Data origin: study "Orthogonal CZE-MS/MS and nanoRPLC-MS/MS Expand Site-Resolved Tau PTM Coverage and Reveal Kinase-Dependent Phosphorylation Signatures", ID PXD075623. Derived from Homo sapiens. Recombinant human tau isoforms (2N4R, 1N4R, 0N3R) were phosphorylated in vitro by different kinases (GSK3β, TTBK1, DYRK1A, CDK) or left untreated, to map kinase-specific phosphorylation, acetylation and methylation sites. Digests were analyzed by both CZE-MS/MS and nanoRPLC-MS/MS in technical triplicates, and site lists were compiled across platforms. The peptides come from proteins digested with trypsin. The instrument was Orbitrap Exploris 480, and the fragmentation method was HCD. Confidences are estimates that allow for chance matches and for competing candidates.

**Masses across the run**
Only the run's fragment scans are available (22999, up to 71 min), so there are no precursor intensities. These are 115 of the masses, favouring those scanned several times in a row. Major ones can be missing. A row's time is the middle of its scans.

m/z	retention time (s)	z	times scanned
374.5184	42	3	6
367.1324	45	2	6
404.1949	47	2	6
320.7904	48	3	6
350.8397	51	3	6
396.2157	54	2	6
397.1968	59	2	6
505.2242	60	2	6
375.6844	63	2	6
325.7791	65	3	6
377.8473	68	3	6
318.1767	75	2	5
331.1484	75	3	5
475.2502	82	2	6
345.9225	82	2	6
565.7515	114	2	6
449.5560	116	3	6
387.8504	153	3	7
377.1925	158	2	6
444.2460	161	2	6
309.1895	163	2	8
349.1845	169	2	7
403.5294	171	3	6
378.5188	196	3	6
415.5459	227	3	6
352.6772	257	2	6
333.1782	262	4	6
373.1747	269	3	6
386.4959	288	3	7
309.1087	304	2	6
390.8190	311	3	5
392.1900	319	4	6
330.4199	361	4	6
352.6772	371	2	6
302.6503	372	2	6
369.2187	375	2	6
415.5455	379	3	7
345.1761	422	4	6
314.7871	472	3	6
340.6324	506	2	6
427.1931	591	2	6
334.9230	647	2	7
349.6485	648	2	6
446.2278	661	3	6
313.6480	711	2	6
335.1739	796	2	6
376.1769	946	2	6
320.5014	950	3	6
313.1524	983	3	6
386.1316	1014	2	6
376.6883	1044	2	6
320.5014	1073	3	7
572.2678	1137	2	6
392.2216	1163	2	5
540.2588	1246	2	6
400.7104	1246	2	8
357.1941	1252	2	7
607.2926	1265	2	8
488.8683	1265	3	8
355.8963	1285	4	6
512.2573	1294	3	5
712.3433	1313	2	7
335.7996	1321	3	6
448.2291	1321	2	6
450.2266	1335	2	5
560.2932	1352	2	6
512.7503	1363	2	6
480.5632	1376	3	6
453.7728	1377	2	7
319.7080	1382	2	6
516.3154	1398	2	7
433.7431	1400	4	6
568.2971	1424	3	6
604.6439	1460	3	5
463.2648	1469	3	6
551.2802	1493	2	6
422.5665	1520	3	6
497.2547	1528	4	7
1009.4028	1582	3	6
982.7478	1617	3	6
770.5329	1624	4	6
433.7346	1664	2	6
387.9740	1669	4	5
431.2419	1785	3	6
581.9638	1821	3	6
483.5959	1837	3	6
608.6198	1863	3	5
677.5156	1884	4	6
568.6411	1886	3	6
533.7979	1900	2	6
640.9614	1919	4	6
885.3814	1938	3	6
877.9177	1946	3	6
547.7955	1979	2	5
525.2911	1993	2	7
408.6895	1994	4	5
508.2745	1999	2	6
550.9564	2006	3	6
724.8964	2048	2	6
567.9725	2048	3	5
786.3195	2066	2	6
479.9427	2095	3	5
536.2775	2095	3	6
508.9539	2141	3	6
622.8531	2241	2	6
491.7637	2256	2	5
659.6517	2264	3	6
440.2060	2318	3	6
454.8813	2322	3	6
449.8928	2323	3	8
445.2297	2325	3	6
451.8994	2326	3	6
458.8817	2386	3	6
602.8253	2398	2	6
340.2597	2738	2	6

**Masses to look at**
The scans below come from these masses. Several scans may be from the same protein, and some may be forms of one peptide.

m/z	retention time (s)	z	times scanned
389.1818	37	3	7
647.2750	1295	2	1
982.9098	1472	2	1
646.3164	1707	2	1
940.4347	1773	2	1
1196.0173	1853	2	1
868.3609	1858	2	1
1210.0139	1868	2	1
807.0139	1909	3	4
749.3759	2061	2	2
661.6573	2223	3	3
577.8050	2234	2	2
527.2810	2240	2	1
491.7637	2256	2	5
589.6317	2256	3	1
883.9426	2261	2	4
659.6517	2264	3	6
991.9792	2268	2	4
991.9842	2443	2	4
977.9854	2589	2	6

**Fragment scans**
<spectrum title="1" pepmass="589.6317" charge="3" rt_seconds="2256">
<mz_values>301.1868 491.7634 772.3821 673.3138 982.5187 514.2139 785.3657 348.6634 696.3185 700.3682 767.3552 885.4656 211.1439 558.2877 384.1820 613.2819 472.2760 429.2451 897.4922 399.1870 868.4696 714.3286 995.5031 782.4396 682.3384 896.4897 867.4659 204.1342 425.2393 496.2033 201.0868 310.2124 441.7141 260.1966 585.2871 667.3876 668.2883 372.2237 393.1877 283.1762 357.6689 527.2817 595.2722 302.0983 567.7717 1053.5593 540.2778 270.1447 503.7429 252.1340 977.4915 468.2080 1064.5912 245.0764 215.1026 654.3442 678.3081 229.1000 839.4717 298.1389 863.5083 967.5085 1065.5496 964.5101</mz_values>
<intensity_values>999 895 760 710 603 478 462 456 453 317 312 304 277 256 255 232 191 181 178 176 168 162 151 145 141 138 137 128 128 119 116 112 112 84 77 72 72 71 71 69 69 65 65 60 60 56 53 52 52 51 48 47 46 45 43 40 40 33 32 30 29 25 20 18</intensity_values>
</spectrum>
Best match: PTAEDVTAPLVDEGAPGK [99%]
Protein: Microtubule-associated protein tau (MAPT, P10636)
Assignments: y3 (301.1868), y10²⁺ (491.7634), y8 (772.3821), y7 (673.3138), y10 (982.5187), b5 (514.2139), b8 (785.3657), b7-H2O (696.3185), b8-H2O (767.3552), y9 (885.4656), PL internal (211.1439), y6 (558.2877), b6 (613.2819), y5 (429.2451), b4 (399.1870), b7 (714.3286), b10 (995.5031), y2 (204.1342), PLVD internal (425.2393), b5-H2O (496.2033), AE internal (201.0868), PLV internal (310.2124), a6 (585.2871), y4 (372.2237), y3-H2O (283.1762), y11²⁺ (527.2817), b6-H2O (595.2722), DEG internal (302.0983), y11 (1053.5593), y6-H2O (540.2778), b3 (270.1447), b3-H2O (252.1340), b10-H2O (977.4915), ED internal (245.0764), DV internal (215.1026), a10 (967.5085), y10-H2O (964.5101)

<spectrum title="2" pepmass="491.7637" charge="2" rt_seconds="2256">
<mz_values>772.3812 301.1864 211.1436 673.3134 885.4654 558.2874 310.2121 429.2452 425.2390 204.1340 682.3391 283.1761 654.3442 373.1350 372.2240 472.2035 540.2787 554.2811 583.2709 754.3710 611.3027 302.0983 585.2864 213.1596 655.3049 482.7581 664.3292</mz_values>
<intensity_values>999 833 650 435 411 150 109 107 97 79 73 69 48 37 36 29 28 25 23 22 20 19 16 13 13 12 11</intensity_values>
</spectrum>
Against scan 1, the neutral mass is about 784.36 Da lighter. Recurring here: scan 1's y2, y3, y4, y5, y6, y7, y8 and y9. Moved by the same mass: scan 1's b10 to 211.1436 (b2 here).
Best match: PLVDEGAPGK [99%]
Protein: Microtubule-associated protein tau (MAPT, P10636)
Assignments: y8 (772.3812), y3 (301.1864), b2 (211.1436), y7 (673.3134), y9 (885.4654), y6 (558.2874), b3 (310.2121), y5 (429.2452), b4 (425.2390), y2 (204.1340), b7 (682.3391), y3-H2O (283.1761), a7 (654.3442), DEGA internal (373.1350), y4 (372.2240), y6-H2O (540.2787), b5 (554.2811), y8-H2O (754.3710), b6 (611.3027), DEG internal (302.0983), LV internal (213.1596), y7-H2O (655.3049), p-H2O²⁺ (482.7581), b7-H2O (664.3292)

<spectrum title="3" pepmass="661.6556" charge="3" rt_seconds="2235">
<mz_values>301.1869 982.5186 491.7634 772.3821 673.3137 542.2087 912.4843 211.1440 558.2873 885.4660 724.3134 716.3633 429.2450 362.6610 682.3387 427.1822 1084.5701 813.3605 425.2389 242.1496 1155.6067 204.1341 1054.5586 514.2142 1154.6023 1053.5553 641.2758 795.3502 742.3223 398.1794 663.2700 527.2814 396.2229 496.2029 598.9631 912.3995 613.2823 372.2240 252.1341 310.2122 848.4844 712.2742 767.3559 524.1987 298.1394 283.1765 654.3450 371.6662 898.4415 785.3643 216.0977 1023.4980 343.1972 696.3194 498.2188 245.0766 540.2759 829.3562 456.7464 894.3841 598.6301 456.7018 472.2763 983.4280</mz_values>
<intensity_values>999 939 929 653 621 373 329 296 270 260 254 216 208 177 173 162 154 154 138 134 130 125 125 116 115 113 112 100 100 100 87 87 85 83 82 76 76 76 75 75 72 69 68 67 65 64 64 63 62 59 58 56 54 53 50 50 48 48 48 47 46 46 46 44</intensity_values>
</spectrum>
Best match: ST(fo)PTAEDVTAPLVDEGAPGK [25%] / STPT(fo)AEDVTAPLVDEGAPGK [25%] / S(fo)TPTAEDVTAPLVDEGAPGK [25%] / (fo)-STPTAEDVTAPLVDEGAPGK [15%]
Protein: Microtubule-associated protein tau (MAPT, P10636)
Assignments, taking the likeliest candidate: y3 (301.1869), y10 (982.5186), y10²⁺ (491.7634), y8 (772.3821), y7 (673.3137), PL internal (211.1440), y6 (558.2873), y9 (885.4660), y5 (429.2450), PLVD internal (425.2389), y12 M+1 (1155.6067), y2 (204.1341), y11 M+1 (1054.5586), PTAED internal (514.2142), y12 (1154.6023), y11 (1053.5553), y11²⁺ (527.2814), b9-H2O (912.3995), PTAEDV internal (613.2823), y4 (372.2240), PLV internal (310.2122), b7-H2O (712.2742), y3-H2O (283.1765), ED internal (245.0766), y6-H2O (540.2759), b8 (829.3562), b10-H2O (983.4280)

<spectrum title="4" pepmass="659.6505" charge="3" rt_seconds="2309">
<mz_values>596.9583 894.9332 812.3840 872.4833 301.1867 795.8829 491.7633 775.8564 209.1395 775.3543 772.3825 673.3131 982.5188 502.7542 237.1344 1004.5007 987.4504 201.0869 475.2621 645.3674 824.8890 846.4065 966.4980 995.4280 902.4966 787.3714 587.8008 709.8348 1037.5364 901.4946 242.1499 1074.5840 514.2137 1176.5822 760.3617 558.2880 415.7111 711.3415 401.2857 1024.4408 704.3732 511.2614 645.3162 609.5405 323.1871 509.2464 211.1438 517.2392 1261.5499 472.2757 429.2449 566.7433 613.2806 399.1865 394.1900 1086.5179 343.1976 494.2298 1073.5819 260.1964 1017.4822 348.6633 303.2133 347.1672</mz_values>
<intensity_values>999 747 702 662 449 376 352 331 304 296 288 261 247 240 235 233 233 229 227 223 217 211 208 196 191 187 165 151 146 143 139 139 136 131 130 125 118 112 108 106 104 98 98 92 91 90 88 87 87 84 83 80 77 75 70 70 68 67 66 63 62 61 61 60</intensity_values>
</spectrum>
Relative to scan 1, the neutral mass is about 210.06 Da heavier. Recurring here: scan 1's y3, y5, y6, y7, y8, y10 and y10²⁺. Shifted by that mass: scan 1's b8 to 995.4280 (b10 here).
Best match: STPTAEDVTAPLVDEGAPGK plus a sodium ion in place of a proton (+21.982 Da), site not determined [90%]
Protein: Microtubule-associated protein tau (MAPT, P10636)
Assignments: y18³⁺ (596.9583), y18²⁺ (894.9332), y3 (301.1867), y16²⁺ (795.8829), y10²⁺ (491.7633), y8 (772.3825), y7 (673.3131), y10 (982.5188), y17²⁺ (846.4065), b10 (995.4280), y16-NH3²⁺ (787.3714), y15²⁺ (760.3617), y6 (558.2880), y5 (429.2449), PTAE internal (399.1865)

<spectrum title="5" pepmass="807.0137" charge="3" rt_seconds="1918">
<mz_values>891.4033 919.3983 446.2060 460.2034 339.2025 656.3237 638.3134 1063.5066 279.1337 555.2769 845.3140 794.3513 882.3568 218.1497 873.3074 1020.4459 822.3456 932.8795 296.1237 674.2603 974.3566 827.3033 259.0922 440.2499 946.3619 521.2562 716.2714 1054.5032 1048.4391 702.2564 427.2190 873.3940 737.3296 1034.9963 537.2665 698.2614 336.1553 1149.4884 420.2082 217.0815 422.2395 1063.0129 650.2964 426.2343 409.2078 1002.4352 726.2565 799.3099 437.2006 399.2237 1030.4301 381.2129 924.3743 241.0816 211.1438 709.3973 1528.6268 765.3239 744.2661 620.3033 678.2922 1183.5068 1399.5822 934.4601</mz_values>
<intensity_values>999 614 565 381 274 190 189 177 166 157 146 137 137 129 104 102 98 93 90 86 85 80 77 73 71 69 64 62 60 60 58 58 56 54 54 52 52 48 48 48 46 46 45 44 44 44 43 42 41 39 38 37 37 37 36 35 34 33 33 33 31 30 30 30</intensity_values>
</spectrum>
Best match: ESPLQTPT(fo)EDGSEEPGSETSDAK [70%] / ESPLQTPTEDGS(fo)EEPGSETSDAK [15%]
Protein: Microtubule-associated protein tau (MAPT, P10636)
Assignments, taking the likeliest candidate: y9 (891.4033), y9²⁺ (446.2060), PLQ internal (339.2025), b6 (656.3237), b6-H2O (638.3134), b5 (555.2769), y8 (794.3513), y17²⁺ (882.3568), y2 (218.1497), y10 (1020.4459), y18²⁺ (932.8795), b3-H2O (296.1237), T(fo)E internal (259.0922), PLQT internal (440.2499), y5 (521.2562), b4 (427.2190), y9-H2O (873.3940), y7 (737.3296), b5-H2O (537.2665), y11 (1149.4884), y4 (420.2082), b2 (217.0815), y6 (650.2964), SPLQ internal (426.2343), b4-H2O (409.2078), y10-H2O (1002.4352), y9-H2O²⁺ (437.2006), a4 (399.2237), y18-NH3²⁺ (924.3743), T(fo)E-H2O internal (241.0816), PL internal (211.1438), b14 (1528.6268), b11 (1183.5068), b13 (1399.5822)

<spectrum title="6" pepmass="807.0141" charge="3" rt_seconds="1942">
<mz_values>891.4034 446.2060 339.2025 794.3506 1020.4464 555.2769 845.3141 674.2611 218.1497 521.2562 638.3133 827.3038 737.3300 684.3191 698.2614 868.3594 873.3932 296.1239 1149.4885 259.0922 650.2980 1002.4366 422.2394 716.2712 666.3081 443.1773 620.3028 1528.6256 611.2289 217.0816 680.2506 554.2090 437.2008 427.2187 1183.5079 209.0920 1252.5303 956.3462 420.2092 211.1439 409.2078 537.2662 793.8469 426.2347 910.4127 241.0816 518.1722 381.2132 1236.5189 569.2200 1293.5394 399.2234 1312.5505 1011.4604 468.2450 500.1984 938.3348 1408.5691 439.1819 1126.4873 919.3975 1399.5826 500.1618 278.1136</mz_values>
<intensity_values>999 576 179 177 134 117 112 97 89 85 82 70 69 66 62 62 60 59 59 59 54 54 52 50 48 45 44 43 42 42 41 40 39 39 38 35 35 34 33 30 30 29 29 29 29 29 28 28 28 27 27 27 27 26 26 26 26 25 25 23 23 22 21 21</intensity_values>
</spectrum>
Best match: ESPLQT(fo)PTEDGSEEPGSETSDAK [90%]
Protein: Microtubule-associated protein tau (MAPT, P10636)
Assignments: y9 (891.4034), y9²⁺ (446.2060), PLQ internal (339.2025), y8 (794.3506), y10 (1020.4464), b5 (555.2769), y2 (218.1497), y5 (521.2562), y7 (737.3300), b6 (684.3191), y17²⁺ (868.3594), y9-H2O (873.3932), b3-H2O (296.1239), y11 (1149.4885), EE internal (259.0922), y6 (650.2980), y10-H2O (1002.4366), b6-H2O (666.3081), PTED internal (443.1773), b14 (1528.6256), b2 (217.0816), y9-H2O²⁺ (437.2008), b4 (427.2187), b11 (1183.5079), b12-H2O (1252.5303), y4 (420.2092), PL internal (211.1439), b4-H2O (409.2078), b5-H2O (537.2662), SPLQ internal (426.2347), EE-H2O internal (241.0816), y12 (1236.5189), y13 (1293.5394), a4 (399.2234), b9 (1011.4604), PLQT(fo) internal (468.2450), PTEDG internal (500.1984), y14 (1408.5691), b10 (1126.4873), b13 (1399.5826)

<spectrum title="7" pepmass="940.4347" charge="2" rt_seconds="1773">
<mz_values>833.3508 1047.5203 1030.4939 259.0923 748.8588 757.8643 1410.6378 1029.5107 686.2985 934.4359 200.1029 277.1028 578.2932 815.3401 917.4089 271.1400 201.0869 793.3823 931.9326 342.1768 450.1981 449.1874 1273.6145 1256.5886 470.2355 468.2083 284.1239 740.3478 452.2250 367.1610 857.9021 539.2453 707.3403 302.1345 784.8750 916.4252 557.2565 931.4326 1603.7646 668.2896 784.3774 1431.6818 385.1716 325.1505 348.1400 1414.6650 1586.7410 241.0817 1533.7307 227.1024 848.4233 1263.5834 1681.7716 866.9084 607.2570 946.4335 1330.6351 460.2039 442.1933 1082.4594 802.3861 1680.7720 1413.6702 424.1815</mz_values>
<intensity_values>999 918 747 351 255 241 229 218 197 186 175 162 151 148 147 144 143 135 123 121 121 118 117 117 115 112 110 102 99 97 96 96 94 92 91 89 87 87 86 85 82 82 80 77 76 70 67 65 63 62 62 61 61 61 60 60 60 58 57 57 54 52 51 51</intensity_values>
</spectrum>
Best match: QAAAQPHTEIPEGTTAEE [99%]
Protein: Microtubule-associated protein tau (MAPT, P10636)
Assignments: y8 (833.3508), b10 (1047.5203), b10-NH3 (1030.4939), y2-H2O (259.0923), b15-H2O²⁺ (757.8643), y13 (1410.6378), b10-H2O (1029.5107), b9 (934.4359), b2 (200.1029), y2 (277.1028), PHTEI internal (578.2932), y8-H2O (815.3401), b9-NH3 (917.4089), b3 (271.1400), AE internal (201.0869), b16-H2O²⁺ (793.3823), p-H2O²⁺ M+1 (931.9326), b4 (342.1768), y4 (449.1874), b12 (1273.6145), b12-NH3 (1256.5886), b5 (470.2355), PEG internal (284.1239), b5-H2O (452.2250), b17-H2O²⁺ (857.9021), b14-H2O²⁺ (707.3403), TAE internal (302.1345), b9-H2O (916.4252), PEGTTA internal (557.2565), p-H2O²⁺ (931.4326), b16 (1603.7646), b14 (1431.6818), PEGT internal (385.1716), b4-NH3 (325.1505), y3 (348.1400), b14-NH3 (1414.6650), b16-NH3 (1586.7410), PE internal (227.1024), y16 M+1 (1681.7716), b17²⁺ (866.9084), y6 (607.2570), y9 (946.4335), b13 (1330.6351), b16²⁺ (802.3861), y16 (1680.7720), b14-H2O (1413.6702)

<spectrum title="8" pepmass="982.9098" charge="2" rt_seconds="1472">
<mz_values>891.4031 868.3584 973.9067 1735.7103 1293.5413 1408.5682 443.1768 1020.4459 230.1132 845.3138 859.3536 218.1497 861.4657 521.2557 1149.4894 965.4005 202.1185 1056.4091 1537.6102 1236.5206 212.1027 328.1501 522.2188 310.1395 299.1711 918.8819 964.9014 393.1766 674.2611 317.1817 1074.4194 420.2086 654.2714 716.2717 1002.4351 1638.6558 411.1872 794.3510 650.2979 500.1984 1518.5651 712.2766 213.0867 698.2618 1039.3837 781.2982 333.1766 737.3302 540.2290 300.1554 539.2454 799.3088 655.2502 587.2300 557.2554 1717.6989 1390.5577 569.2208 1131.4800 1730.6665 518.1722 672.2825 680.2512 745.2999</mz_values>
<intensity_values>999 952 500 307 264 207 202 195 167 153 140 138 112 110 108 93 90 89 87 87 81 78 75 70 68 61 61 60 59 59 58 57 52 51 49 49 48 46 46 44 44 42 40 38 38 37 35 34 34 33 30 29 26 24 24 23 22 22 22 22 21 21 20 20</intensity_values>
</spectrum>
Relative to scan 6, this peptide measures about 454.22 Da lighter. Shared peaks include scan 6's y8, y9, y10, y11, y12, y13, y14 and y17²⁺. Shifted by that mass: that scan's b9 to 557.2554 (b5 here), b10 to 672.2825 (b6 here), b14 to 1074.4194 (b10 here).
Best match: QTPTEDGSEEPGSETSDAK [99%]
Protein: Microtubule-associated protein tau (MAPT, P10636)
Assignments: y9 (891.4031), y17²⁺ (868.3584), p-H2O²⁺ (973.9067), y17 (1735.7103), y13 (1293.5413), y14 (1408.5682), PTED internal (443.1768), y10 (1020.4459), b2 (230.1132), y17-H2O²⁺ (859.3536), y2 (218.1497), y5 (521.2557), y11 (1149.4894), a2 (202.1185), b10-H2O (1056.4091), y15 (1537.6102), y12 (1236.5206), b2-H2O (212.1027), PTE internal (328.1501), b3-NH3 (310.1395), a3 (299.1711), y18²⁺ (918.8819), b10 (1074.4194), y4 (420.2086), b6-H2O (654.2714), y10-H2O (1002.4351), y16 (1638.6558), b4-NH3 (411.1872), y8 (794.3510), y6 (650.2979), PTEDG internal (500.1984), b7-NH3 (712.2766), b2-NH3 (213.0867), y3 (333.1766), y7 (737.3302), b5-NH3 (540.2290), TPT internal (300.1554), b5-H2O (539.2454), b8-NH3 (799.3088), b6-NH3 (655.2502), PTEDGS internal (587.2300), b5 (557.2554), y17-H2O (1717.6989), y14-H2O (1390.5577), y11-H2O (1131.4800), b6 (672.2825)

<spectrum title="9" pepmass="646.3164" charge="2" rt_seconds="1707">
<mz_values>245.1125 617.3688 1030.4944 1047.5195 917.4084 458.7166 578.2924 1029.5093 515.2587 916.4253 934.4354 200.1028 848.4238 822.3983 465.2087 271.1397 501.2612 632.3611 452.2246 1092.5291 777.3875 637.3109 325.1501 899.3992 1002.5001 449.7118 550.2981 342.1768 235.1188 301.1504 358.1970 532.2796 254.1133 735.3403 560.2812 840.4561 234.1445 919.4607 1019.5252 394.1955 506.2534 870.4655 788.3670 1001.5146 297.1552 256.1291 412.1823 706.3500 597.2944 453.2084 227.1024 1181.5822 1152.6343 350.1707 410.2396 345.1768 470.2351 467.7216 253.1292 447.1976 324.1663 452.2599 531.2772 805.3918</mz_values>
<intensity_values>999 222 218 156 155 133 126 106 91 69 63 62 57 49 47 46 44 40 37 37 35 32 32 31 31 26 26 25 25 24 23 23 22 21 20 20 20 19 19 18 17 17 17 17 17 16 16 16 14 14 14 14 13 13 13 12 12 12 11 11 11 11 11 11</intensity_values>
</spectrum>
Compared with scan 7, this peptide measures about 588.24 Da lighter. The peaks in common include scan 7's b2, b3, b4, b5, b9 and b10. Moved by the same mass: scan 7's y8 to 245.1125 (y2 here), y9 to 358.1970 (y3 here), y13 to 822.3983 (y7 here), y16 to 1092.5291 (y10 here).
Best match: QAAAQPHTEIPE [99%]
Protein: Microtubule-associated protein tau (MAPT, P10636)
Assignments: y2 (245.1125), b10-NH3 (1030.4944), b10 (1047.5195), b9-NH3 (917.4084), b9-H2O²⁺ (458.7166), PHTEI internal (578.2924), b10-H2O (1029.5093), b10-H2O²⁺ (515.2587), b9-H2O (916.4253), b9 (934.4354), b2 (200.1028), y7 (822.3983), PHTE internal (465.2087), b3 (271.1397), b5-H2O (452.2246), y10 (1092.5291), p-H2O²⁺ (637.3109), b4-NH3 (325.1501), b4 (342.1768), PH internal (235.1188), y3 (358.1970), b3-NH3 (254.1133), a10 (1019.5252), b8-H2O²⁺ (394.1955), b8-NH3 (788.3670), AQP internal (297.1552), b5-NH3 (453.2084), y2-H2O (227.1024), b5 (470.2351), b9²⁺ (467.7216), b3-H2O (253.1292), b4-H2O (324.1663), b8 (805.3918)

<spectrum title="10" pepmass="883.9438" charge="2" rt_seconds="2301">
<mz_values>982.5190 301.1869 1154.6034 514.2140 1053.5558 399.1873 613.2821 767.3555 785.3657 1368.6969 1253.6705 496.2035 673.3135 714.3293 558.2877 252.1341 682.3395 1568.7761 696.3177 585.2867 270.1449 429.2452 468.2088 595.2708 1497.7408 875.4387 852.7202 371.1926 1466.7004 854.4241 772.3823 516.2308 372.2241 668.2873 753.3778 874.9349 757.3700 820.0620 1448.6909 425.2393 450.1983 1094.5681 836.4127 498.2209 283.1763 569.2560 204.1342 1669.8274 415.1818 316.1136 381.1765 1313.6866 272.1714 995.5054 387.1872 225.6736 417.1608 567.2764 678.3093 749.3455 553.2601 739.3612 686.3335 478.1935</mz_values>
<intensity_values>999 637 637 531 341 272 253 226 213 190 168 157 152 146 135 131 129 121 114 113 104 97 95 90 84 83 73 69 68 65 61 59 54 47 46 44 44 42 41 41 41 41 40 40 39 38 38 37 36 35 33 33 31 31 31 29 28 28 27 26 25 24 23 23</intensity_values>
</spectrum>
The same neutral mass as scan 1, at another charge. Recurring here: that scan's y3, y4, y5, y6, y7, y8, y10 and y11.
Best match: PTAEDVTAPLVDEGAPGK [99%]
Protein: Microtubule-associated protein tau (MAPT, P10636)
Assignments: y10 (982.5190), y3 (301.1869), y12 (1154.6034), b5 (514.2140), y11 (1053.5558), b4 (399.1873), b6 (613.2821), b8-H2O (767.3555), b8 (785.3657), y14 (1368.6969), y13 (1253.6705), b5-H2O (496.2035), y7 (673.3135), b7 (714.3293), y6 (558.2877), b3-H2O (252.1341), y16 (1568.7761), b7-H2O (696.3177), a6 (585.2867), b3 (270.1449), y5 (429.2452), b6-H2O (595.2708), y15 (1497.7408), p-H2O²⁺ M+1 (875.4387), a4 (371.1926), b15 (1466.7004), y8 (772.3823), y4 (372.2241), p-H2O²⁺ (874.9349), a8 (757.3700), b15-H2O (1448.6909), PLVD internal (425.2393), b11 (1094.5681), y3-H2O (283.1763), y2 (204.1342), y17 (1669.8274), AEDV internal (415.1818), AED internal (316.1136), b4-H2O (381.1765), b10 (995.5054), DVTA internal (387.1872), TAED internal (417.1608), a7 (686.3335)

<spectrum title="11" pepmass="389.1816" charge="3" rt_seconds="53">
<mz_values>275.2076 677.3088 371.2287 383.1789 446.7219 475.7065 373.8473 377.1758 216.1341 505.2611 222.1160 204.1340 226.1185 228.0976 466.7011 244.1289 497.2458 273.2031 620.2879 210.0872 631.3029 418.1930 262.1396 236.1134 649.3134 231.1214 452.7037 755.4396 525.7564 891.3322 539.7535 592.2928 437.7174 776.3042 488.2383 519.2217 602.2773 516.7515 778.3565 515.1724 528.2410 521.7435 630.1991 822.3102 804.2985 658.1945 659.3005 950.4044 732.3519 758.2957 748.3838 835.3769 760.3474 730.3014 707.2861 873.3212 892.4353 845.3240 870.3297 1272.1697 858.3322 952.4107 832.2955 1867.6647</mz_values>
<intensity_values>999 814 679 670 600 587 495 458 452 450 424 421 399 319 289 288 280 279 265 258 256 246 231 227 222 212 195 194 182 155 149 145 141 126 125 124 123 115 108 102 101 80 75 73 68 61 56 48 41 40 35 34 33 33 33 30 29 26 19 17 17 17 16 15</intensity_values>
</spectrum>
Best match: SKDGTGS(fo)DDKK [90%]
Protein: Microtubule-associated protein tau (MAPT, P10636)
Assignments: y2 (275.2076), y6 (677.3088), p-H2O³⁺ (383.1789), y9²⁺ (475.7065), b2 (216.1341), y4 (505.2611), y9-H2O²⁺ (466.7011), y4-H2O²⁺ (244.1289), y5 (620.2879), y8²⁺ (418.1930), b5-H2O²⁺ (236.1134), b9 (891.3322), y10²⁺ (539.7535), b8 (776.3042), y4-NH3 (488.2383), y5-H2O (602.2773), y7 (778.3565), b6-H2O (528.2410), y6-H2O (659.3005), y9 (950.4044), b8-H2O (758.2957), y8 (835.3769), y7-H2O (760.3474), b9-H2O (873.3212)

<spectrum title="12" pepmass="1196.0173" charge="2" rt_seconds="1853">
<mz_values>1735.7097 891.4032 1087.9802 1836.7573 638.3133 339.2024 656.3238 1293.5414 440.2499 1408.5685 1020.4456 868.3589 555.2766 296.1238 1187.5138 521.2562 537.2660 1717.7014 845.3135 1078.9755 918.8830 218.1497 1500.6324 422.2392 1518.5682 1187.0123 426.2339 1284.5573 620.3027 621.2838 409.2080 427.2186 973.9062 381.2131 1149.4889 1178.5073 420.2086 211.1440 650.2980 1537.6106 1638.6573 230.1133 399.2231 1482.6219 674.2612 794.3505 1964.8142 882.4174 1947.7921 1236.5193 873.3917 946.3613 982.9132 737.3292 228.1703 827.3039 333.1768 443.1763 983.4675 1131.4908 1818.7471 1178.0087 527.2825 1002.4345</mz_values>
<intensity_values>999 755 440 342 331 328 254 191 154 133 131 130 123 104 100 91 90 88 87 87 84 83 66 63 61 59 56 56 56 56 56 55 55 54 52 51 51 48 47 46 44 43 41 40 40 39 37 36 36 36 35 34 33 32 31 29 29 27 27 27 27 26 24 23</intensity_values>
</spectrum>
Against scan 6, this peptide measures about 28.00 Da lighter. Shared peaks include scan 6's y8, y9, y10, y11, y12, y13, y14 and y17²⁺. Shifted by that mass: that scan's b6 to 656.3238, b9 to 983.4675, b14 to 1500.6324.
Best match: ESPLQTPTEDGSEEPGSETSDAK [99%]
Protein: Microtubule-associated protein tau (MAPT, P10636)
Assignments: y17 (1735.7097), y9 (891.4032), y21²⁺ (1087.9802), y18 (1836.7573), b6-H2O (638.3133), PLQ internal (339.2024), b6 (656.3238), y13 (1293.5414), PLQT internal (440.2499), y14 (1408.5685), y10 (1020.4456), y17²⁺ (868.3589), b5 (555.2766), b3-H2O (296.1238), p-NH3²⁺ (1187.5138), y5 (521.2562), b5-H2O (537.2660), y17-H2O (1717.7014), y21-H2O²⁺ (1078.9755), y18²⁺ (918.8830), y2 (218.1497), b14 (1500.6324), p-H2O²⁺ (1187.0123), SPLQ internal (426.2339), b4-H2O (409.2080), b4 (427.2186), y19-H2O²⁺ (973.9062), y11 (1149.4889), y4 (420.2086), PL internal (211.1440), y6 (650.2980), y15 (1537.6106), y16 (1638.6573), QT internal (230.1133), a4 (399.2231), b14-H2O (1482.6219), y8 (794.3505), y19 (1964.8142), y19-NH3 (1947.7921), y12 (1236.5193), y9-H2O (873.3917), y19²⁺ (982.9132), y7 (737.3292), y3 (333.1768), PTED internal (443.1763), b9 (983.4675), y22²⁺ (1131.4908), y18-H2O (1818.7471), a5 (527.2825), y10-H2O (1002.4345)

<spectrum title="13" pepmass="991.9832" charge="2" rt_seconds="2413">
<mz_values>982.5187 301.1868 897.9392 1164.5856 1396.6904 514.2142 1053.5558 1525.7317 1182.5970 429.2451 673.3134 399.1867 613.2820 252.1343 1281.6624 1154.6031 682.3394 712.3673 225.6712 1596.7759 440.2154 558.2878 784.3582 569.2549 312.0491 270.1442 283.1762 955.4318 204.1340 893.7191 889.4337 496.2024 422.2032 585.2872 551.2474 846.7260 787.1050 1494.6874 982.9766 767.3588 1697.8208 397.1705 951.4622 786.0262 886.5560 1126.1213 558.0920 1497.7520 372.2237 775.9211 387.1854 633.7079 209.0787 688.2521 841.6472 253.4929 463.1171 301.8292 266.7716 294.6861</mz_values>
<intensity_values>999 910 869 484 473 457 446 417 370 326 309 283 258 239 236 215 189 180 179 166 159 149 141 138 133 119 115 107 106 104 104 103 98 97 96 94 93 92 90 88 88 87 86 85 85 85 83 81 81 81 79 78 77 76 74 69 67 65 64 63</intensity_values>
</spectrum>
Against scan 4, the neutral mass is about 6.02 Da heavier. Shared peaks include that scan's y3, y5, y6, y7 and y10. Moved by the same mass, divided by the ion's charge: scan 4's y18²⁺ to 897.9392.
Best match: STPTAEDVT(fo)APLVDEGAPGK [90%]
Protein: Microtubule-associated protein tau (MAPT, P10636)
Assignments: y10 (982.5187), y3 (301.1868), y18²⁺ (897.9392), y12-H2O (1164.5856), y14 (1396.6904), PTAED internal (514.2142), y11 (1053.5558), y15 (1525.7317), y12 (1182.5970), y5 (429.2451), y7 (673.3134), PTAE internal (399.1867), PTAEDV internal (613.2820), PTA-H2O internal (252.1343), y13 (1281.6624), y16 (1596.7759), b5-H2O (440.2154), y6 (558.2878), b6-H2O (569.2549), PTA internal (270.1442), y3-H2O (283.1762), y2 (204.1340), y18-NH3²⁺ (889.4337), p-H2O²⁺ (982.9766), y17 (1697.8208), y4 (372.2237), b4 (387.1854)

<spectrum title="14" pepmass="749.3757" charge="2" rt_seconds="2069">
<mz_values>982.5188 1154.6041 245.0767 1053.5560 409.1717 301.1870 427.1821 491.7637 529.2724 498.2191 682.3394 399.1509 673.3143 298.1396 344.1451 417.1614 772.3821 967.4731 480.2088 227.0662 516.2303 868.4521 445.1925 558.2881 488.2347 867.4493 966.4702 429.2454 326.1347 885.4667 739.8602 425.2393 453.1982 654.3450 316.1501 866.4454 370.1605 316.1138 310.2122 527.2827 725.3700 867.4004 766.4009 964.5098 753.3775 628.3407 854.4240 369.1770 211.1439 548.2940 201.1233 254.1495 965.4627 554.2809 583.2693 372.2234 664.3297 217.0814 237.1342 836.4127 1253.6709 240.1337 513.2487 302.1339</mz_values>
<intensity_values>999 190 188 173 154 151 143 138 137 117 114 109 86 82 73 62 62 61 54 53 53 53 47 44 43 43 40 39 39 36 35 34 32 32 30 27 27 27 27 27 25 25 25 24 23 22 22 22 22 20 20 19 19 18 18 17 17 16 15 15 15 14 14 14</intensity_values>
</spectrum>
Relative to scan 10, the neutral mass is about 269.14 Da lighter. Shared peaks include scan 10's y5, y6, y7, y8, y10, y11, y12 and y13. Moved by the same mass: that scan's b5 to 245.0767 (b2 here), b6 to 344.1451 (b3 here), b7 to 445.1925 (b4 here), b8 to 516.2303 (b5 here).
Best match: EDVTAPLVDEGAPGK [99%]
Protein: Microtubule-associated protein tau (MAPT, P10636)
Assignments: y10 (982.5188), y12 (1154.6041), b2 (245.0767), y11 (1053.5560), y3 (301.1870), b4-H2O (427.1821), y10²⁺ (491.7637), b5-H2O (498.2191), y7 (673.3143), b3 (344.1451), y8 (772.3821), b2-H2O (227.0662), b5 (516.2303), b4 (445.1925), y6 (558.2881), a5 (488.2347), y9-H2O (867.4493), y5 (429.2454), b3-H2O (326.1347), y9 (885.4667), PLVD internal (425.2393), a3 (316.1501), PLV internal (310.2122), y11²⁺ (527.2827), y10-H2O (964.5098), PL internal (211.1439), VT internal (201.1233), PLVDE internal (554.2809), y4 (372.2234), a2 (217.0814), y13 (1253.6709)

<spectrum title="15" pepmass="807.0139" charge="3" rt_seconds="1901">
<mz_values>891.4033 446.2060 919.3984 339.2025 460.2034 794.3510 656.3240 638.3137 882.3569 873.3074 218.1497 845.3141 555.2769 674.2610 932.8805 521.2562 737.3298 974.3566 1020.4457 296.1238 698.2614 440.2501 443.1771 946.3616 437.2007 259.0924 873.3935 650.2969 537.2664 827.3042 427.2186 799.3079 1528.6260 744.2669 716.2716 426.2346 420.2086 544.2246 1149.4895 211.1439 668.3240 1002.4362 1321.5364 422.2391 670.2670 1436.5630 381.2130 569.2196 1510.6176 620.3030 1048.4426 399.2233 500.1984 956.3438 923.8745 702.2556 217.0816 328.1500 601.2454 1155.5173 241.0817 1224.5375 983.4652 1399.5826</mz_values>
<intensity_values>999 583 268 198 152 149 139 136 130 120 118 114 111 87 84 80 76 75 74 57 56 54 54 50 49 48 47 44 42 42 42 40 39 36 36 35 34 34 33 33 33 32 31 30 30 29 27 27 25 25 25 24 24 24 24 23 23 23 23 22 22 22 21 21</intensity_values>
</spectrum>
Same precursor as scan 6. A modification may sit on another residue here, which would move the fragments between the two sites. The peaks in common include scan 6's y5, y6, y7, y8, y9, y9²⁺, y10 and y11.
Best match: ESPLQTPTEDGS(fo)EEPGSETSDAK [90%]
Protein: Microtubule-associated protein tau (MAPT, P10636)
Assignments: y9 (891.4033), y9²⁺ (446.2060), PLQ internal (339.2025), y8 (794.3510), b6 (656.3240), b6-H2O (638.3137), y17²⁺ (882.3569), y2 (218.1497), b5 (555.2769), y18²⁺ (932.8805), y5 (521.2562), y7 (737.3298), y10 (1020.4457), b3-H2O (296.1238), PLQT internal (440.2501), PTED internal (443.1771), y9-H2O²⁺ (437.2007), EE internal (259.0924), y9-H2O (873.3935), y6 (650.2969), b5-H2O (537.2664), b4 (427.2186), b14 (1528.6260), SPLQ internal (426.2346), y4 (420.2086), y11 (1149.4895), PL internal (211.1439), y10-H2O (1002.4362), y13 (1321.5364), y14 (1436.5630), b14-H2O (1510.6176), a4 (399.2233), PTEDG internal (500.1984), y18-H2O²⁺ (923.8745), b2 (217.0816), PTE internal (328.1500), b11 (1155.5173), EE-H2O internal (241.0817), b9 (983.4652), b13 (1399.5826)

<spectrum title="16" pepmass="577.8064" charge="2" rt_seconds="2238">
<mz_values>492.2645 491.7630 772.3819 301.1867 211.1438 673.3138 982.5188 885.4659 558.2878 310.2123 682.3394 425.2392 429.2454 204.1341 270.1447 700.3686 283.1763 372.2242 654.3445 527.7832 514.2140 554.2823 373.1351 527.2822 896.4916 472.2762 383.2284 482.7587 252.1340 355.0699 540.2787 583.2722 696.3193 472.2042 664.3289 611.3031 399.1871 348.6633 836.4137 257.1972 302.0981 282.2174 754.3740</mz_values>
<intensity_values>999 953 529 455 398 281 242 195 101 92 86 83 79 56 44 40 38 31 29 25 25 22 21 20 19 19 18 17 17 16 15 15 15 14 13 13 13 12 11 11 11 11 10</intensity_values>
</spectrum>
Relative to scan 2, the neutral mass is about 172.09 Da heavier. The peaks in common include scan 2's y2, y3, y4, y5, y6, y7, y8 and y9. Moved by the same mass: scan 2's b2 to 383.2284 (b4 here).
Best match: TAPLVDEGAPGK [99%]
Protein: Microtubule-associated protein tau (MAPT, P10636)
Assignments: y10²⁺ M+1 (492.2645), y10²⁺ (491.7630), y8 (772.3819), y3 (301.1867), PL internal (211.1438), y7 (673.3138), y10 (982.5188), y9 (885.4659), y6 (558.2878), PLV internal (310.2123), PLVD internal (425.2392), y5 (429.2454), y2 (204.1341), b3 (270.1447), y3-H2O (283.1763), y4 (372.2242), y11²⁺ M+1 (527.7832), PLVDE internal (554.2823), DEGA internal (373.1351), y11²⁺ (527.2822), b4 (383.2284), y10-H2O²⁺ (482.7587), b3-H2O (252.1340), y6-H2O (540.2787), PLVDEG internal (611.3031), b9-H2O (836.4137), DEG internal (302.0981), y8-H2O (754.3740)

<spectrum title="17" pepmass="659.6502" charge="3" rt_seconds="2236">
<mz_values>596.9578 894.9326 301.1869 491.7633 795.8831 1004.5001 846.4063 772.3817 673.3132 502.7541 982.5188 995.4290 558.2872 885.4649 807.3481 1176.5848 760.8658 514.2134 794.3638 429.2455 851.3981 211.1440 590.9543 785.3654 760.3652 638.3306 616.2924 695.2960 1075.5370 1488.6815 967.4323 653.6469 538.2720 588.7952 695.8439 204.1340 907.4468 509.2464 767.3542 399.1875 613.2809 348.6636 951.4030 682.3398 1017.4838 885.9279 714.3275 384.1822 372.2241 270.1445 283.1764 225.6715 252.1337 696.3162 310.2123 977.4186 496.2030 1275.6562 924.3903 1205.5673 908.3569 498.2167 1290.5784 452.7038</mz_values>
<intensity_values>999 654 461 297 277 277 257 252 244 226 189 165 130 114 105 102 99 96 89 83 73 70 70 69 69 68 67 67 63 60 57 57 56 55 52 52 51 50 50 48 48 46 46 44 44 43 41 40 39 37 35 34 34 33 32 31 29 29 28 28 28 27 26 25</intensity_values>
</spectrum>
Best match: none found

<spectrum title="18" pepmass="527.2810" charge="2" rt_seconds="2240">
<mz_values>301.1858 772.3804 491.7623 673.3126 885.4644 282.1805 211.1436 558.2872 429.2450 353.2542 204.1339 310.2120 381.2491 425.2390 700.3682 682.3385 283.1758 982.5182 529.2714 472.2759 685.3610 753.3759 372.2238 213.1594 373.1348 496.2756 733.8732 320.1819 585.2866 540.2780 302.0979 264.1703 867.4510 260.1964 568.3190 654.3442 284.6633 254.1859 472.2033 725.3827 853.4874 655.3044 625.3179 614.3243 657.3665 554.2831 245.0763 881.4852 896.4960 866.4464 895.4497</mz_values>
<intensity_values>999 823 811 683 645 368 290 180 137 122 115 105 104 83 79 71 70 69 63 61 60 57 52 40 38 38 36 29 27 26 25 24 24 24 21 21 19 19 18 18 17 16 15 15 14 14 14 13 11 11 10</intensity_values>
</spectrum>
Compared with scan 2, this peptide measures about 71.03 Da heavier. Recurring here: that scan's y2, y3, y4, y5, y6, y7, y8 and y9. Moved by the same mass: scan 2's b2 to 282.1805 (b3 here), b3 to 381.2491 (b4 here), b4 to 496.2756 (b5 here), b5 to 625.3179 (b6 here), b6 to 682.3385 (b7 here).
Best match: APLVDEGAPGK [99%]
Protein: Microtubule-associated protein tau (MAPT, P10636)
Assignments: y3 (301.1858), y8 (772.3804), y10²⁺ (491.7623), y7 (673.3126), y9 (885.4644), b3 (282.1805), PL internal (211.1436), y6 (558.2872), y5 (429.2450), a4 (353.2542), y2 (204.1339), PLV internal (310.2120), b4 (381.2491), PLVD internal (425.2390), b7 (682.3385), y3-H2O (283.1758), y10 (982.5182), b8 (753.3759), y4 (372.2238), LV internal (213.1594), DEGA internal (373.1348), b5 (496.2756), y6-H2O (540.2780), DEG internal (302.0979), b3-H2O (264.1703), y9-H2O (867.4510), a7 (654.3442), a3 (254.1859), a8 (725.3827), y7-H2O (655.3044), b6 (625.3179), PLVDE internal (554.2831), DE internal (245.0763)

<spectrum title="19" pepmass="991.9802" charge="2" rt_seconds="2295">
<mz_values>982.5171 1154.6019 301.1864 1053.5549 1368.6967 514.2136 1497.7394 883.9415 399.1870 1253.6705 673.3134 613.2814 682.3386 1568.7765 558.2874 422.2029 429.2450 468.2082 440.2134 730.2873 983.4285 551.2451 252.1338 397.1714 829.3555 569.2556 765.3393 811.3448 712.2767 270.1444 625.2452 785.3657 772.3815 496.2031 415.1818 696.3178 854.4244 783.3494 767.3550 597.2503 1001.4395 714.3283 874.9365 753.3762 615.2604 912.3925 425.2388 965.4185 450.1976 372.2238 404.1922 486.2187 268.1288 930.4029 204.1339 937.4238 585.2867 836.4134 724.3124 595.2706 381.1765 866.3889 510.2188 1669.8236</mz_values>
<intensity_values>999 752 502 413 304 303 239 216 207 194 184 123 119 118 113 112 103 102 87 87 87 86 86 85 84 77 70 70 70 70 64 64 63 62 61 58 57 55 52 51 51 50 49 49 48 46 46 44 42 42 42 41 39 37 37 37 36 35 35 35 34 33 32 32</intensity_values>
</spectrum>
Best match: ST(fo)PTAEDVTAPLVDEGAPGK [45%] / S(fo)TPTAEDVTAPLVDEGAPGK [40%] / (fo)-STPTAEDVTAPLVDEGAPGK [5%]
Protein: Microtubule-associated protein tau (MAPT, P10636)
Assignments, taking the likeliest candidate: y10 (982.5171), y12 (1154.6019), y3 (301.1864), y11 (1053.5549), y14 (1368.6967), PTAED internal (514.2136), y15 (1497.7394), y18²⁺ (883.9415), T(fo)PTA internal (399.1870), y13 (1253.6705), y7 (673.3134), PTAEDV internal (613.2814), y16 (1568.7765), y6 (558.2874), y5 (429.2450), b5-H2O (468.2082), b7 (730.2873), b10-H2O (983.4285), PTA-H2O internal (252.1338), b4-H2O (397.1714), b8 (829.3555), b8-H2O (811.3448), b7-H2O (712.2767), PTA internal (270.1444), y8 (772.3815), b4 (415.1818), b6-H2O (597.2503), b10 (1001.4395), y18-H2O²⁺ (874.9365), b6 (615.2604), b9-H2O (912.3925), PLVD internal (425.2388), y4 (372.2238), b5 (486.2187), b9 (930.4029), y2 (204.1339), y17 (1669.8236)

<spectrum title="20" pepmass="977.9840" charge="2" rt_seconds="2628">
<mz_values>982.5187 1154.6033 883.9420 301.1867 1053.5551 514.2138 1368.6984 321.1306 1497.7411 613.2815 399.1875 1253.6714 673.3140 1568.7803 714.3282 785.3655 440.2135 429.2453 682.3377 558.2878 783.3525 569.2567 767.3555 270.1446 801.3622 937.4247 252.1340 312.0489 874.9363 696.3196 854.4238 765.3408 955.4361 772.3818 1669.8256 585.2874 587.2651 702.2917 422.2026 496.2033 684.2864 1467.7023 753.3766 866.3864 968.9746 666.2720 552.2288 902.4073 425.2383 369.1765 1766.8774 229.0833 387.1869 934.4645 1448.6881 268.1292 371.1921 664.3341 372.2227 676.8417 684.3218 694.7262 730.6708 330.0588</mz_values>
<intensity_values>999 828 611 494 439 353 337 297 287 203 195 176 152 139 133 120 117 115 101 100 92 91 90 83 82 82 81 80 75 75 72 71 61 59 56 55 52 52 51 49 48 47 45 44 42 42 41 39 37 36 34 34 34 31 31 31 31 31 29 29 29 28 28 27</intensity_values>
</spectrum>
Relative to scan 4, this peptide measures about 21.98 Da lighter. The peaks in common include that scan's y3, y5, y6, y7, y8 and y10. Shifted by that mass, divided by the ion's charge: that scan's y18²⁺ to 883.9420.
Best match: STPTAEDVTAPLVDEGAPGK [99%]
Protein: Microtubule-associated protein tau (MAPT, P10636)
Assignments: y10 (982.5187), y12 (1154.6033), y18²⁺ (883.9420), y3 (301.1867), y11 (1053.5551), PTAED internal (514.2138), y14 (1368.6984), y15 (1497.7411), PTAEDV internal (613.2815), PTAE internal (399.1875), y13 (1253.6714), y7 (673.3140), y16 (1568.7803), b5-H2O (440.2135), y5 (429.2453), y6 (558.2878), b8-H2O (783.3525), b6-H2O (569.2567), PTA internal (270.1446), b8 (801.3622), PTA-H2O internal (252.1340), y18-H2O²⁺ (874.9363), b10-H2O (955.4361), y8 (772.3818), y17 (1669.8256), b6 (587.2651), b7 (702.2917), b7-H2O (684.2864), p-H2O²⁺ (968.9746), b9 (902.4073), PLVD internal (425.2383), b4-H2O (369.1765), y18 (1766.8774), b4 (387.1869), y19²⁺ (934.4645), b3-H2O (268.1292), TPTA internal (371.1921), y4 (372.2227)

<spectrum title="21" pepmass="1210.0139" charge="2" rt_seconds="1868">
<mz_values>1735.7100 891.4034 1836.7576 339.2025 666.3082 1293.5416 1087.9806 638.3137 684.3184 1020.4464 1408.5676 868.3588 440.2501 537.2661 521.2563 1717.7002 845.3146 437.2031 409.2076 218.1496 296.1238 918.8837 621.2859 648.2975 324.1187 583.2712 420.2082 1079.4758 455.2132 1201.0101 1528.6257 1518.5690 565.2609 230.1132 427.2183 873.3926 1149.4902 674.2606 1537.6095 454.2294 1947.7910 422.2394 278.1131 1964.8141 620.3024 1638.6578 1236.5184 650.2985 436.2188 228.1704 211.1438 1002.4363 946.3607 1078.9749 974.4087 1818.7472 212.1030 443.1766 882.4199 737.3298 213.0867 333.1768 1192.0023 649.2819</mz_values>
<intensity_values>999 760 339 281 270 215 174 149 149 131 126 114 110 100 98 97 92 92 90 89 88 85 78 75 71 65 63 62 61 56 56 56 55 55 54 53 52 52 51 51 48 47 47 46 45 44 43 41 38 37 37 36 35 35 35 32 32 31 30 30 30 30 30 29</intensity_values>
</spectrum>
The same neutral mass as scan 15, at another charge. A modification may sit on another residue here, which would move the fragments between the two sites. Shared peaks include that scan's y2, y4, y5, y6, y7, y9, y10 and y11.
Best match: ES(fo)PLQTPTEDGSEEPGSETSDAK [80%] / (fo)-ESPLQTPTEDGSEEPGSETSDAK [5%]
Protein: Microtubule-associated protein tau (MAPT, P10636)
Assignments, taking the likeliest candidate: y17 (1735.7100), y9 (891.4034), y18 (1836.7576), PLQ internal (339.2025), b6-H2O (666.3082), y13 (1293.5416), y21²⁺ (1087.9806), b6 (684.3184), y10 (1020.4464), y14 (1408.5676), y17²⁺ (868.3588), PLQT internal (440.2501), y5 (521.2563), y17-H2O (1717.7002), b4-H2O (437.2031), y2 (218.1496), y18²⁺ (918.8837), b3-H2O (324.1187), b5 (583.2712), y4 (420.2082), y21-NH3²⁺ (1079.4758), b4 (455.2132), p-H2O²⁺ (1201.0101), b14 (1528.6257), b5-H2O (565.2609), QT internal (230.1132), a4 (427.2183), y9-H2O (873.3926), y11 (1149.4902), y15 (1537.6095), S(fo)PLQ internal (454.2294), y19-NH3 (1947.7910), y19 (1964.8141), y16 (1638.6578), y12 (1236.5184), y6 (650.2985), PL internal (211.1438), y10-H2O (1002.4363), y21-H2O²⁺ (1078.9749), y18-H2O (1818.7472), QT-H2O internal (212.1030), PTED internal (443.1766), b8 (882.4199), y7 (737.3298), S(fo)P internal (213.0867), y3 (333.1768)

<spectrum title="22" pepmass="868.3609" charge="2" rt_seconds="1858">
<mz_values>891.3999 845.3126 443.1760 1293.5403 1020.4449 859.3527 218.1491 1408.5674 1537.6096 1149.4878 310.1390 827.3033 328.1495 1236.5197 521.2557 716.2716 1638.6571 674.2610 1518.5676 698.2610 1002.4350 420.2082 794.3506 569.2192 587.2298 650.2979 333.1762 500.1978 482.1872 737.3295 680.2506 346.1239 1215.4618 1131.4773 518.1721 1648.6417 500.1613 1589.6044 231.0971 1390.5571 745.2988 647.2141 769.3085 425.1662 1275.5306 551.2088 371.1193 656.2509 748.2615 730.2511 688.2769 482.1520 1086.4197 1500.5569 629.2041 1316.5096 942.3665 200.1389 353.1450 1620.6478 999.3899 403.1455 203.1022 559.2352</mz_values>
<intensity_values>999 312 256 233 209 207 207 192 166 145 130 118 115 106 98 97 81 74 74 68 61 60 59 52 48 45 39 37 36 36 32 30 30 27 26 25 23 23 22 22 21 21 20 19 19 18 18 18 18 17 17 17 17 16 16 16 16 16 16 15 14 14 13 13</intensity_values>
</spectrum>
Relative to scan 8, the neutral mass is about 229.10 Da lighter. Recurring here: scan 8's y9, y10, y11, y12, y13, y14, y15 and y16. Moved by the same mass: that scan's b5 to 328.1495 (b3 here), b6 to 443.1760 (b4 here), b10 to 845.3126 (b8 here).
Best match: PTEDGSEEPGSETSDAK [99%]
Protein: Microtubule-associated protein tau (MAPT, P10636)
Assignments: y9 (891.3999), b8 (845.3126), b4 (443.1760), y13 (1293.5403), y10 (1020.4449), p-H2O²⁺ (859.3527), y2 (218.1491), y14 (1408.5674), y15 (1537.6096), y11 (1149.4878), b3-H2O (310.1390), b8-H2O (827.3033), b3 (328.1495), y12 (1236.5197), y5 (521.2557), b7 (716.2716), y16 (1638.6571), b15 (1518.5676), b7-H2O (698.2610), y10-H2O (1002.4350), y4 (420.2082), y8 (794.3506), b6-H2O (569.2192), b6 (587.2298), y6 (650.2979), y3 (333.1762), b5 (500.1978), b5-H2O (482.1872), y7 (737.3295), TED internal (346.1239), b12 (1215.4618), y11-H2O (1131.4773), b16 (1589.6044), TE internal (231.0971), y14-H2O (1390.5571), y15²⁺ (769.3085), b4-H2O (425.1662), y13-H2O (1275.5306), a7 (688.2769), b11 (1086.4197), b15-H2O (1500.5569), b13 (1316.5096), b9 (942.3665), y2-H2O (200.1389), y16-H2O (1620.6478), b10 (999.3899), TEDG internal (403.1455), TE-CO internal (203.1022), a6 (559.2352)

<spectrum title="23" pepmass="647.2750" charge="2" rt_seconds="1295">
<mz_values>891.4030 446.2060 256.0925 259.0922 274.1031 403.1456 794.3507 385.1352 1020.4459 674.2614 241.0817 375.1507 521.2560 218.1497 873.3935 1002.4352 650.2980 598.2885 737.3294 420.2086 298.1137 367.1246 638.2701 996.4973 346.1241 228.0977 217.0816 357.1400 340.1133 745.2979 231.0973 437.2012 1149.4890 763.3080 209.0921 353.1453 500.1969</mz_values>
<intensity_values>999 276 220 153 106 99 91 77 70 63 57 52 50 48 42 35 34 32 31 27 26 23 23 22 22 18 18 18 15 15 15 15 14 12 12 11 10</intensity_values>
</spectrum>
Against scan 22, this peptide measures about 442.17 Da lighter. Recurring here: scan 22's y4, y5, y6, y7, y8, y9, y10 and y11. Shifted by that mass: that scan's b7 to 274.1031 (b3 here), b8 to 403.1456 (b4 here), b9 to 500.1969 (b5 here).
Best match: GSEEPGSETSDAK [99%]
Protein: Microtubule-associated protein tau (MAPT, P10636)
Assignments: y9 (891.4030), y9²⁺ (446.2060), b3-H2O (256.0925), EE internal (259.0922), b3 (274.1031), b4 (403.1456), y8 (794.3507), b4-H2O (385.1352), y10 (1020.4459), EE-H2O internal (241.0817), a4 (375.1507), y5 (521.2560), y2 (218.1497), y9-H2O (873.3935), y10-H2O (1002.4352), y6 (650.2980), y7 (737.3294), y4 (420.2086), p-H2O²⁺ (638.2701), SEE internal (346.1241), SE internal (217.0816), ET internal (231.0973), y9-H2O²⁺ (437.2012), y11 (1149.4890), b5 (500.1969)

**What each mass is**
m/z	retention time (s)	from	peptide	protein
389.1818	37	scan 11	SKDGTGS(fo)DDKK	MAPT
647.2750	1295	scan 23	GSEEPGSETSDAK	MAPT
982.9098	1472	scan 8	QTPTEDGSEEPGSETSDAK	MAPT
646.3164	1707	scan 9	QAAAQPHTEIPE	MAPT
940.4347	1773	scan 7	QAAAQPHTEIPEGTTAEE	MAPT
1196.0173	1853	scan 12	ESPLQTPTEDGSEEPGSETSDAK	MAPT
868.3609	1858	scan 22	PTEDGSEEPGSETSDAK	MAPT
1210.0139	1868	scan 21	ES(fo)PLQTPTEDGSEEPGSETSDAK (site uncertain)	MAPT
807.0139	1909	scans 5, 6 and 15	ESPLQT(fo)PTEDGSEEPGSETSDAK	MAPT
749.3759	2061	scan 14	EDVTAPLVDEGAPGK	MAPT
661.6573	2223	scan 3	ST(fo)PTAEDVTAPLVDEGAPGK (site uncertain)	MAPT
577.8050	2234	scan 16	TAPLVDEGAPGK	MAPT
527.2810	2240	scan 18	APLVDEGAPGK	MAPT
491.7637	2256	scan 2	PLVDEGAPGK	MAPT
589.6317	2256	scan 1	PTAEDVTAPLVDEGAPGK	MAPT
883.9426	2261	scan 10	PTAEDVTAPLVDEGAPGK	MAPT
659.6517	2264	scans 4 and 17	STPTAEDVTAPLVDEGAPGK + a sodium ion in place of a proton (+21.982 Da) (site open)	MAPT
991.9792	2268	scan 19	ST(fo)PTAEDVTAPLVDEGAPGK (site uncertain)	MAPT
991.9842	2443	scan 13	STPTAEDVT(fo)APLVDEGAPGK	MAPT
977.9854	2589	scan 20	STPTAEDVTAPLVDEGAPGK	MAPT

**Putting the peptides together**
- Scans 1, 2, 3, 4, 5, 6, 7, 8, 9, 10, 11, 12, 13, 14, 15, 16, 18, 19, 20, 21, 22 and 23: 13 peptides of Microtubule-associated protein tau (MAPT, P10636). These scans cover residues 45-105 and 382-392 of its 758 residues.